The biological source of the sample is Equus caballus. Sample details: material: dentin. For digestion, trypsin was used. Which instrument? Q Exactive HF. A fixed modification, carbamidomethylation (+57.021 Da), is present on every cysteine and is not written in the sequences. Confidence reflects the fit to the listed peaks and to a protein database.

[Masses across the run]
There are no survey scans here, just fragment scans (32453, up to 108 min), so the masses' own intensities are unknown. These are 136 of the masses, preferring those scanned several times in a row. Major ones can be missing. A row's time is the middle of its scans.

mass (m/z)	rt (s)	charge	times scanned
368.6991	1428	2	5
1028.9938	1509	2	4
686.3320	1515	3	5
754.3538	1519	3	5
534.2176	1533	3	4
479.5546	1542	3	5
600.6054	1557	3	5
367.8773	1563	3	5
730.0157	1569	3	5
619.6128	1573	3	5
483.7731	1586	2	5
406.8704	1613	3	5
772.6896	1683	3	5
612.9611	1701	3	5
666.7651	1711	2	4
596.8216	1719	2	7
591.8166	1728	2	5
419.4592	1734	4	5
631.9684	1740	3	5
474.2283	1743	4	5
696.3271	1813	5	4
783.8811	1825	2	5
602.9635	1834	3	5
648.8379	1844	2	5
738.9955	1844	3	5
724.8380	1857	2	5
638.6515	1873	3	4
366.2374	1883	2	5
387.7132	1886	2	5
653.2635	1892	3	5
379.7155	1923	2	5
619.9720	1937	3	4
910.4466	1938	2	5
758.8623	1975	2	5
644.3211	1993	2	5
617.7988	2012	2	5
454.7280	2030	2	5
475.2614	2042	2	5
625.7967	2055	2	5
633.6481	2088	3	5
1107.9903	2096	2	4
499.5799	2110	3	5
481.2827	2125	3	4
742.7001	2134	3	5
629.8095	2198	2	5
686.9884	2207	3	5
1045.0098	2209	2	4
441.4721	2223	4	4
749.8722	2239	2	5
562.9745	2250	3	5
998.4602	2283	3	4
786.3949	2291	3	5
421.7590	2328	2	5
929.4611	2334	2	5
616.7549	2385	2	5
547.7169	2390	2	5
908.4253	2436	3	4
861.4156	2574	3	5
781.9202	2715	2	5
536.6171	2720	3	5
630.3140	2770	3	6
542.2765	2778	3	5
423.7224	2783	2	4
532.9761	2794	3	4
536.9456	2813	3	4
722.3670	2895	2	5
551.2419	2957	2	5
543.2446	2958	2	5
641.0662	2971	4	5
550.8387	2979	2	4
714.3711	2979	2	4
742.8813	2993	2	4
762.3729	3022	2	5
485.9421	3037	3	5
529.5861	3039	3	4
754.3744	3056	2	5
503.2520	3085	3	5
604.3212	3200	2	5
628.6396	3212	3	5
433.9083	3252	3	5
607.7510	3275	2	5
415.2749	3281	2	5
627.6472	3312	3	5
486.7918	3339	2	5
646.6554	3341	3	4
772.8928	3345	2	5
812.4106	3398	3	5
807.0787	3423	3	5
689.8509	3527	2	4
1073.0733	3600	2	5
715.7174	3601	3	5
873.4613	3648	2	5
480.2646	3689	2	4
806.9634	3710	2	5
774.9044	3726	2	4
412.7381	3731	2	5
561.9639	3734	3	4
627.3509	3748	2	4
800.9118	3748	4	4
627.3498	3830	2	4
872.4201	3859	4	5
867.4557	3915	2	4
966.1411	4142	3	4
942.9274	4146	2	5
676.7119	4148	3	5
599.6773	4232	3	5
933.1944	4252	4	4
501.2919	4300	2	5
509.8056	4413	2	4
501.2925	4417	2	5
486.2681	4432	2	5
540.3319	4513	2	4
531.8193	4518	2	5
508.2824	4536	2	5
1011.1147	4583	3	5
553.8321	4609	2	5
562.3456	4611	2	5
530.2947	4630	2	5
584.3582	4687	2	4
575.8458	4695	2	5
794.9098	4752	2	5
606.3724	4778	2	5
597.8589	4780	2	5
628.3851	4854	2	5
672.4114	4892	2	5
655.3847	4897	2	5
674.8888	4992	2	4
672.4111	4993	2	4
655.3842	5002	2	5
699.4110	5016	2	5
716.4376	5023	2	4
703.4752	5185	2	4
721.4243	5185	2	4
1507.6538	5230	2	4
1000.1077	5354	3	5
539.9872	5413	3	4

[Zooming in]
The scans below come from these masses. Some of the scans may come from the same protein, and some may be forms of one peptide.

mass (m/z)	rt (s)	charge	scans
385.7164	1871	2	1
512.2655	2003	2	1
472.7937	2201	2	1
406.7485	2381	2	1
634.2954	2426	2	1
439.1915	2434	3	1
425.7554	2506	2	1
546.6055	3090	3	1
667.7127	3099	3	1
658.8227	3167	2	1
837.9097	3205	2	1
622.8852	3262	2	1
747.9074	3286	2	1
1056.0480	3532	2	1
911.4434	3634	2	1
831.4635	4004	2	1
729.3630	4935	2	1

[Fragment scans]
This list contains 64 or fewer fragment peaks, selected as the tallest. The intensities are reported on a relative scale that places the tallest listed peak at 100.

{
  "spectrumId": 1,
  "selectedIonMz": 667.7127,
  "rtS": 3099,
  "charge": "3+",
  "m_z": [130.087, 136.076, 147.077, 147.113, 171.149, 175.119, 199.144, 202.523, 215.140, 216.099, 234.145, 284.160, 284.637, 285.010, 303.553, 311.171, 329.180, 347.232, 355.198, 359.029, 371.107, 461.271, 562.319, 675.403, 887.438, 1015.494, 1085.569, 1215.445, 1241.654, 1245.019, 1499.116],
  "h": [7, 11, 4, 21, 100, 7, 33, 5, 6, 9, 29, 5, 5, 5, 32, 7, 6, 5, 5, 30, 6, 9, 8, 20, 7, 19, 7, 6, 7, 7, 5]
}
Peaks accounted for: 147.113 is y1 +K, 234.145 is y2 +S, 347.232 is y3 +I, 461.271 is y4 +N, 562.319 is y5 +T, 675.403 is y6 +L, 199.144 is b2 +VV, 1085.569 is b9, 130.087 is y1-NH3, 171.149 is a2, 215.140 is LT internal, 216.099 is TN internal, 311.171 is LTN-H2O internal, 329.180 is LTN internal, 136.076 is immonium Y
Matches:
1. VVLYRPNQDQILTNISK (very high)

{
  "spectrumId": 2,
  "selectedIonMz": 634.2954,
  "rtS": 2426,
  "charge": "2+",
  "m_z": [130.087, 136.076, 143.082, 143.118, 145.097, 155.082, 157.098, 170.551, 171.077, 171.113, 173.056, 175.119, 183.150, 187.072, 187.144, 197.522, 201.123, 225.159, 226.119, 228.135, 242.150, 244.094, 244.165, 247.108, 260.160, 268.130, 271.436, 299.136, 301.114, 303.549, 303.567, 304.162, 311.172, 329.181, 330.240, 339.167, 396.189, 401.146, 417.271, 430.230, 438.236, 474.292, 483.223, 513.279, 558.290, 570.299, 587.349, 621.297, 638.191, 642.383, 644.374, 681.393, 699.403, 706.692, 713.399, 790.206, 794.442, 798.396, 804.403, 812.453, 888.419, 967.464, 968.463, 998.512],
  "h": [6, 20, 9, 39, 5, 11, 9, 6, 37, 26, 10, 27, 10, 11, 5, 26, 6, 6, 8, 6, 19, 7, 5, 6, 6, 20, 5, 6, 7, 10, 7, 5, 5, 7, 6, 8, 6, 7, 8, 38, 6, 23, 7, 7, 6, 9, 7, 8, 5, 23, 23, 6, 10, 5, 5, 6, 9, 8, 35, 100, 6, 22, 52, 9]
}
Peaks accounted for: 175.119 is y1 +R, 304.162 is y2 +E, 587.349 is y5 +GLL, 644.374 is y6 +G, 804.403 is y7 +C, 967.464 is y8 +Y, 173.056 is b2 +GD, 301.114 is b3 +Q, 136.076 is immonium Y
Matches:
1. GDQYCGGLLER (very high)

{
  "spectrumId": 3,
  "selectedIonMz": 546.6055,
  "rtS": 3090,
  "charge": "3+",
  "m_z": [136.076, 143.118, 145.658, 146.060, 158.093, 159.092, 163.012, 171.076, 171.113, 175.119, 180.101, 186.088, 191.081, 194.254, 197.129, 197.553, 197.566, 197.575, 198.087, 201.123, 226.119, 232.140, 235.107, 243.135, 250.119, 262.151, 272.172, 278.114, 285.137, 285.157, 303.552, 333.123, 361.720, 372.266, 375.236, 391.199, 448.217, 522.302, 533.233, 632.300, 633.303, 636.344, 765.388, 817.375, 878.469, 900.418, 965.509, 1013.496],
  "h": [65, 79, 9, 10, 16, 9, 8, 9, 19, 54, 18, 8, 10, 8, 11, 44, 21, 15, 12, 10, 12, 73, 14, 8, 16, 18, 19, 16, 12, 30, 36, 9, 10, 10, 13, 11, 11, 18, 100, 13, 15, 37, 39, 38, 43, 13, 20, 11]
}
Peaks accounted for: 175.119 is y1 +R, 232.140 is y2 +G, 533.233 is y5 +GED, 632.300 is y6 +V, 817.375 is y8 +GQ, 171.113 is b2 +GL, 285.157 is b3 +N, 448.217 is b4 +Y, 158.093 is y1-NH3, 900.418 is y9-CH4SO, 1013.496 is y10-CH4SO, 143.118 is a2, 186.088 is GQ internal, 250.119 is NY-CO internal, 278.114 is NY internal, 333.123 is M[Oxidation]GQ internal, 391.199 is LNY internal, 136.076 is immonium Y
Matches:
1. GLNYIIM[Oxidation]GQVGEDGR (very high)

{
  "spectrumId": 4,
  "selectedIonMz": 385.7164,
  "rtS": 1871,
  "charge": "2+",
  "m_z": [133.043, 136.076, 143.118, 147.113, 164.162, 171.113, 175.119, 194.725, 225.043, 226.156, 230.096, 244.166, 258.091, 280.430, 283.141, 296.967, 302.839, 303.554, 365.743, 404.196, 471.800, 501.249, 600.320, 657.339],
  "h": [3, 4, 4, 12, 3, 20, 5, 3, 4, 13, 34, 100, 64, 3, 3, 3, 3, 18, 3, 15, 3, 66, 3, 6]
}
Peaks accounted for: 147.113 is y1 +K, 244.166 is y2 +P, 404.196 is y3 +C, 501.249 is y4 +P, 600.320 is y5 +V, 657.339 is y6 +G, 171.113 is b2 +LG, 226.156 is y2-H2O, 143.118 is a2, 230.096 is PC-CO internal, 258.091 is PC internal, 133.043 is immonium C(cam)
Matches:
1. LGVPCPK (very high)

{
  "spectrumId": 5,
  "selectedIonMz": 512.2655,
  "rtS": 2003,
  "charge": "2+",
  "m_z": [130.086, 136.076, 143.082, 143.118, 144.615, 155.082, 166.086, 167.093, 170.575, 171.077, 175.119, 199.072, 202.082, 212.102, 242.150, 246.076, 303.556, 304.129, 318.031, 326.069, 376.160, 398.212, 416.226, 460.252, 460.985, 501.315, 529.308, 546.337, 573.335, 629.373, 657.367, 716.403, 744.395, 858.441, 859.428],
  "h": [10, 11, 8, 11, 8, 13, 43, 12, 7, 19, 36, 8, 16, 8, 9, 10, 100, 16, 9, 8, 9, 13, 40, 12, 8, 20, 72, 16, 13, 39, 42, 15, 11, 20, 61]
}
Peaks accounted for: 166.086 is y1 +F, 416.226 is b4, 529.308 is b5 +L, 657.367 is b6 +Q, 744.395 is b7 +S, 858.441 is b8 +N, 398.212 is b4-H2O, 501.315 is a5, 629.373 is a6, 716.403 is a7
Matches:
1. RTGTLQSNF (very high)

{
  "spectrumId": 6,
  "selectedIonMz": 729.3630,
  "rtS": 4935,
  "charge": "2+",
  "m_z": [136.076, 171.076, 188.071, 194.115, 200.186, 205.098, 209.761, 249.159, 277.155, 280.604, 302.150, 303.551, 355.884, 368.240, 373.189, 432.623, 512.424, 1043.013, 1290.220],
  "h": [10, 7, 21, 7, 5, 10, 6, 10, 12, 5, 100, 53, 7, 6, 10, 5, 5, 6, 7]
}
Peaks accounted for: 205.098 is y1 +W, 302.150 is y2 +P, 373.189 is y3 +A, 277.155 is b2 +LY, 249.159 is a2, 136.076 is immonium Y
Matches:
1. LYITTCSFVAPW (high)

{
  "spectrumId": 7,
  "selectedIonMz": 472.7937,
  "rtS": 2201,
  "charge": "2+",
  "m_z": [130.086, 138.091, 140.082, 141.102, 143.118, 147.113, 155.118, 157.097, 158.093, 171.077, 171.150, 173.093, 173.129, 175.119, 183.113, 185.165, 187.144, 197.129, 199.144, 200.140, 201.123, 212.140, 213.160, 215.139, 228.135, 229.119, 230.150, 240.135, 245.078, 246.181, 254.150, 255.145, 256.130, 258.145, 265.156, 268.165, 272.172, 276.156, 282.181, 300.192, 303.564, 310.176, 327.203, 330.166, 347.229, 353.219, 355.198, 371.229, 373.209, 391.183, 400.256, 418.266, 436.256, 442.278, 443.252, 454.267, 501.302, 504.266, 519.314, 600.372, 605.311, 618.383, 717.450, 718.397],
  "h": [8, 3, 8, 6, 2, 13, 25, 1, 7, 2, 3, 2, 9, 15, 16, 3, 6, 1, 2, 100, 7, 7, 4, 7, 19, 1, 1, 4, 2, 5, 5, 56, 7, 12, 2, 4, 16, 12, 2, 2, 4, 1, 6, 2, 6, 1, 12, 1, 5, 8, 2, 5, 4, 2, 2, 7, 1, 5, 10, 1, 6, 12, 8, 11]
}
Peaks accounted for: 147.113 is y1 +K, 246.181 is y2 +V, 347.229 is y3 +T, 418.266 is y4 +A, 519.314 is y5 +T, 618.383 is y6 +V, 717.450 is y7 +V, 228.135 is b2 +NL, 327.203 is b3 +V, 130.086 is y1-NH3, 400.256 is y4-H2O, 201.123 is y4-NH3++, 501.302 is y5-H2O, 600.372 is y6-H2O, 310.176 is b3-NH3, 200.140 is a2, 282.181 is VVT-H2O internal, 300.192 is VVT internal, 371.229 is VVTA internal, 373.209 is VTAT internal
Matches:
1. NLVVTATVK (very high)

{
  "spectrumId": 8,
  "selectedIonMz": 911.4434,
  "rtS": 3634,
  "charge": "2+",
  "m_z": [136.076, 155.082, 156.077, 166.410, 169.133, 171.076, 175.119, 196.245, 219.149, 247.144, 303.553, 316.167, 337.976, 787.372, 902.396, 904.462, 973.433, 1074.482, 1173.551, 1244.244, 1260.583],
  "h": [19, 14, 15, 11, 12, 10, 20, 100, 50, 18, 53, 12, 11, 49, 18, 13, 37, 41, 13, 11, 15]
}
Peaks accounted for: 175.119 is y1 +R, 787.372 is y7, 902.396 is y8 +D, 973.433 is y9 +A, 1074.482 is y10 +T, 1173.551 is y11 +V, 1260.583 is y12 +S, 247.144 is b2 +FV, 316.167 is b3-H2O, 219.149 is a2, 136.076 is immonium Y
Matches:
1. FVSDLSVTADGFSASYR (very high)

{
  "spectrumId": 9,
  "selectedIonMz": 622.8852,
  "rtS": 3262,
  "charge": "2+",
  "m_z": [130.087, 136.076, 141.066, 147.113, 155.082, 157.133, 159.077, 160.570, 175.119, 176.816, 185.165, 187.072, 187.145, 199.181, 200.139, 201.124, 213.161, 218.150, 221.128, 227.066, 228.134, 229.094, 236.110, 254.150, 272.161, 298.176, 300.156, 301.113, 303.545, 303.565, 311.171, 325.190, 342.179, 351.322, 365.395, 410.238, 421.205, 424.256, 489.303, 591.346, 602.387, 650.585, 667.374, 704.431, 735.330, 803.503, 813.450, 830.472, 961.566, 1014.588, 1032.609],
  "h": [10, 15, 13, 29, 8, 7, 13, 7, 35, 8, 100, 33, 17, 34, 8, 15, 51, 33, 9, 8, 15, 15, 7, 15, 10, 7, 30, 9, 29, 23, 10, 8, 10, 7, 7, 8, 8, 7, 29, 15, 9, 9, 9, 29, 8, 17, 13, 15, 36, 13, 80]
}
Peaks accounted for: 175.119 is y1 +R, 591.346 is y5, 704.431 is y6 +I, 803.503 is y7 +V, 961.566 is y9 +GT, 1032.609 is y10 +A, 213.161 is b2 +VL, 1014.588 is y10-H2O, 424.256 is b5-H2O, 185.165 is a2
Matches:
1. VLAGTVITTITR (very high)

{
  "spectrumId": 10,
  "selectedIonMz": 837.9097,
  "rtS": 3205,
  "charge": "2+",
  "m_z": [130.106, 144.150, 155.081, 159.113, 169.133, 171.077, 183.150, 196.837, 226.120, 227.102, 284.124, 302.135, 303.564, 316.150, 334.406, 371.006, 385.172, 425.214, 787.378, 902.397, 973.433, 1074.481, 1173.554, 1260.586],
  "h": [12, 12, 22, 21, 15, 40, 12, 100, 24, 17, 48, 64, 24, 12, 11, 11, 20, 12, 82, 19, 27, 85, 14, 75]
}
Relative to scan 8, the neutral mass is about 147.07 Da lighter. The peaks in common include scan 8's y7, y8, y9, y10, y11 and y12.
Peaks accounted for: 425.214 is y3 +SYR, 787.378 is y7, 902.397 is y8 +D, 973.433 is y9 +A, 1074.481 is y10 +T, 1173.554 is y11 +V, 1260.586 is y12 +S, 302.135 is b3 +VSD, 284.124 is b3-H2O, 159.113 is a2, 316.150 is SDL internal
Matches:
1. VSDLSVTADGFSASYR (high)

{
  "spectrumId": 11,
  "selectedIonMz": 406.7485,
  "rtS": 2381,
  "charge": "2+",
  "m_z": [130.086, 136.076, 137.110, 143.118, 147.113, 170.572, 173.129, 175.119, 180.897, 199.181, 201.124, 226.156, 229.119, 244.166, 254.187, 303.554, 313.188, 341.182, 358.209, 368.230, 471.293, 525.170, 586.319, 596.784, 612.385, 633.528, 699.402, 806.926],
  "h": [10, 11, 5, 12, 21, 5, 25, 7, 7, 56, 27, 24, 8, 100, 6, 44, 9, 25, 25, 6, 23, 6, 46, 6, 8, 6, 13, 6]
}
Peaks accounted for: 147.113 is y1 +K, 244.166 is y2 +P, 358.209 is y3 +N, 471.293 is y4 +I, 586.319 is y5 +D, 699.402 is y6 +L, 130.086 is y1-NH3, 226.156 is y2-H2O, 341.182 is y3-NH3, 199.181 is a2, 201.124 is LD-CO internal, 229.119 is LD internal
Matches:
1. LLDINPK (very high)

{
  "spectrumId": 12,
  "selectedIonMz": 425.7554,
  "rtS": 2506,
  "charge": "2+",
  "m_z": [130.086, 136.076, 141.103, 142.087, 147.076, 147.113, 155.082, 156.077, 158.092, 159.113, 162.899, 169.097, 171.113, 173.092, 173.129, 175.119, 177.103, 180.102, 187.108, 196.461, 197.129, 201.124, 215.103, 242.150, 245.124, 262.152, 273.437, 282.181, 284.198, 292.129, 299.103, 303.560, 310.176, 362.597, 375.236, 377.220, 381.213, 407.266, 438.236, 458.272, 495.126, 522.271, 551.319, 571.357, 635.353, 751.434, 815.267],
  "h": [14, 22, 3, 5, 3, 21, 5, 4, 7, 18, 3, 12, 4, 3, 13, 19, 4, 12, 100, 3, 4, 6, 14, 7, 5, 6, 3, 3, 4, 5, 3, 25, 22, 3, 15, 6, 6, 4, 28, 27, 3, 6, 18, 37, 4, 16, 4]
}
Peaks accounted for: 147.113 is y1 +K, 310.176 is y2 +Y, 381.213 is y3 +A, 438.236 is y4 +G, 551.319 is y5 +I, 751.434 is y7 +SL, 187.108 is b2 +VS, 130.086 is y1-NH3, 169.097 is b2-H2O, 282.181 is b3-H2O, 159.113 is a2, 171.113 is IG internal, 173.129 is SL-CO internal, 201.124 is SL internal, 242.150 is IGA internal, 284.198 is LIG internal, 292.129 is GAY internal, 136.076 is immonium Y
Matches:
1. VSLIGAYK (very high)

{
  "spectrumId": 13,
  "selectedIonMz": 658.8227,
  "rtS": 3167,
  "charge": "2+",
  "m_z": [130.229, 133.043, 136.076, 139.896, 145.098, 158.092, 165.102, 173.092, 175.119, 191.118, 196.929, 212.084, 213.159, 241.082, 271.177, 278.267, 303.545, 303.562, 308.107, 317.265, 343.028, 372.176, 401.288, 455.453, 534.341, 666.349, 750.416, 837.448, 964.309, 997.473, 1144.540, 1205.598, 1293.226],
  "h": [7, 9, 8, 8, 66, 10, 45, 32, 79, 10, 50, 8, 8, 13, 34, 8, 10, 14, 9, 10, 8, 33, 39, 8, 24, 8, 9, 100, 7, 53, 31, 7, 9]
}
Peaks accounted for: 175.119 is y1 +R, 534.341 is y4 +FVI, 750.416 is y6 +SE, 837.448 is y7 +S, 997.473 is y8 +C, 1144.540 is y9 +F, 173.092 is b2 +TA, 158.092 is y1-NH3, 271.177 is y2-NH3, 145.098 is a2, 213.159 is VI internal, 308.107 is FC internal, 133.043 is immonium C(cam)
Matches:
1. TAFCSSEFVIR (very high)

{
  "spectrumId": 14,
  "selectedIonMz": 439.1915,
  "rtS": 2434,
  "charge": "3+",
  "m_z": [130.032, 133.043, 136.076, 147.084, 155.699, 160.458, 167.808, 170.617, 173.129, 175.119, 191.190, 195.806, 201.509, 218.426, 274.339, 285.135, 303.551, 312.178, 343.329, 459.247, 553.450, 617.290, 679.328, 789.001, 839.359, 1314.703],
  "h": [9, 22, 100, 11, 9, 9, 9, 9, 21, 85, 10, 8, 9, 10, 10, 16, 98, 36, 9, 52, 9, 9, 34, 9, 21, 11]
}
Peaks accounted for: 175.119 is y1 +R, 312.178 is y2 +H, 459.247 is y3 +F, 679.328 is y5 +GY, 839.359 is y6 +C, 285.135 is FH internal, 133.043 is immonium C(cam), 136.076 is immonium Y
Matches:
1. M[Oxidation]ESLCGYFHR (very high)

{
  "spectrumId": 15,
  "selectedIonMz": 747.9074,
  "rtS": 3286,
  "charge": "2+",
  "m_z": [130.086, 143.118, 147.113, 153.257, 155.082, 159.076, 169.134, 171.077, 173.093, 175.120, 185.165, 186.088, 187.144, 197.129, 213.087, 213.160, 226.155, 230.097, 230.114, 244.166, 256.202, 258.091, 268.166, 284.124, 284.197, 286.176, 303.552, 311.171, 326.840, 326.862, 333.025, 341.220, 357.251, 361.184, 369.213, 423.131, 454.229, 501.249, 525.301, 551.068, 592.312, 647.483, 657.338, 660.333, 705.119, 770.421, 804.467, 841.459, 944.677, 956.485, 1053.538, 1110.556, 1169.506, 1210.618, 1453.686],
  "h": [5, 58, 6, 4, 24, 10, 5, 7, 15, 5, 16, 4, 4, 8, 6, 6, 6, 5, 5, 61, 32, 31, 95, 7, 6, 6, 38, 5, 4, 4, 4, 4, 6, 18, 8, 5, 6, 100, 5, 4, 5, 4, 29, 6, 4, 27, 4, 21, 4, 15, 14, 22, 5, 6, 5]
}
Compared with scan 4, this peptide measures about 724.38 Da heavier. The peaks in common include that scan's y1, y2, y4 and y6.
Peaks accounted for: 147.113 is y1 +K, 244.166 is y2 +P, 501.249 is y4 +PC, 657.338 is y6 +GV, 770.421 is y7 +L, 841.459 is y8 +A, 956.485 is y9 +D, 1053.538 is y10 +P, 1110.556 is y11 +G, 173.093 is b2 +AT, 286.176 is b3 +L, 130.086 is y1-NH3, 226.155 is y2-H2O, 155.082 is b2-H2O, 268.166 is b3-H2O, 169.134 is VP-CO internal, 185.165 is LV-CO internal, 197.129 is VP internal, 213.087 is PD internal, 213.160 is LV internal, 230.097 is PC-CO internal, 258.091 is PC internal, 284.124 is PDA internal, 341.220 is ALGV internal, 454.229 is PDALG internal
Matches:
1. ATLVGPDALGVPCPK (very high)

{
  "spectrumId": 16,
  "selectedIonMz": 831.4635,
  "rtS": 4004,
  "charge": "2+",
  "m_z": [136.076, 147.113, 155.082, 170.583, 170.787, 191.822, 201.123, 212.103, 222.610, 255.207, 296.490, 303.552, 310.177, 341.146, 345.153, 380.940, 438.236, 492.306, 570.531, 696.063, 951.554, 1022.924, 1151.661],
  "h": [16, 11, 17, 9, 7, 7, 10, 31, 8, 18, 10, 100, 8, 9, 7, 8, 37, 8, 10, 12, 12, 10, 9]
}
Relative to scan 12, the neutral mass is about 811.42 Da heavier. Recurring here: scan 12's y1, y2 and y4.
Peaks accounted for: 147.113 is y1 +K, 310.177 is y2 +Y, 438.236 is y4 +GA, 951.554 is y9, 1151.661 is y11 +TV, 155.082 is b2 +GP, 212.103 is b3 +G, 341.146 is b4 +E, 201.123 is TV internal, 136.076 is immonium Y
Matches:
1. GPGEGLTVTVSLIGAYK (very high)

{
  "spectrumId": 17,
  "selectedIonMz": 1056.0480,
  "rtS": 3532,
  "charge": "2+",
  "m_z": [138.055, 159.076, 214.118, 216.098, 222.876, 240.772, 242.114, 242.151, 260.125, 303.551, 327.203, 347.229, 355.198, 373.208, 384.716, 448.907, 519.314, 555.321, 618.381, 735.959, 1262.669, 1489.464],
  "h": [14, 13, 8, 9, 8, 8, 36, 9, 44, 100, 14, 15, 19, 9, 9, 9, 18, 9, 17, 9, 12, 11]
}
Relative to scan 7, this peptide measures about 1166.51 Da heavier. The peaks in common include that scan's y3, y5 and y6.
Peaks accounted for: 347.229 is y3 +TVK, 519.314 is y5 +TA, 618.381 is y6 +V, 1262.669 is y12, 159.076 is b2 +TG, 260.125 is b3 +T, 373.208 is b4 +L, 242.114 is b3-H2O, 355.198 is b4-H2O, 216.098 is QS internal, 242.151 is LQ internal, 327.203 is NLV internal
Matches:
1. TGTLQSNFCASNLVVTATVK (high)

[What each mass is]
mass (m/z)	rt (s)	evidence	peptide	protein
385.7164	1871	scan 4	LGVPCPK	PCOLCE
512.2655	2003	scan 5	RTGTLQSNF	PCOLCE
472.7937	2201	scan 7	NLVVTATVK	PCOLCE
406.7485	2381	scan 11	LLDINPK	TGM2
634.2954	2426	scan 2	GDQYCGGLLER	PCOLCE2
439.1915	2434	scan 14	M[Oxidation]ESLCGYFHR	TIMP1
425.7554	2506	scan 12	VSLIGAYK	PCOLCE
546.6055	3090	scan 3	GLNYIIM[Oxidation]GQVGEDGR	PCOLCE2
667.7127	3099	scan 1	VVLYRPNQDQILTNISK	PCOLCE
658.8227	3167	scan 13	TAFCSSEFVIR	TIMP1
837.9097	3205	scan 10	VSDLSVTADGFSASYR	PCOLCE
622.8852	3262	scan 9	VLAGTVITTITR	PCOLCE2
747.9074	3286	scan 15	ATLVGPDALGVPCPK	PCOLCE
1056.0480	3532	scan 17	TGTLQSNFCASNLVVTATVK	PCOLCE
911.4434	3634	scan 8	FVSDLSVTADGFSASYR	PCOLCE
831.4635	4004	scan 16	GPGEGLTVTVSLIGAYK	PCOLCE
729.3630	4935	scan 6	LYITTCSFVAPW	TIMP1

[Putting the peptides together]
- Scans 1, 4, 5, 7, 8, 10, 12, 15, 16 and 17: 10 peptides of Procollagen C-endopeptidase enhancer (PCOLCE, F6WZ69). These scans cover residues 291-307, 363-377, 381-401, 406-422 and 475-491 of its 495 residues.
- Scans 2, 3 and 9: 3 peptides of Procollagen C-endopeptidase enhancer 2 (PCOLCE2, A0A5F5PKQ8). These scans cover residues 149-159, 288-299 and 344-358 of its 386 residues.
- Scans 6, 13 and 14: 3 peptides of Metalloproteinase inhibitor 1 (TIMP1, O02722). These scans cover residues 33-43, 89-98 and 117-128 of its 207 residues.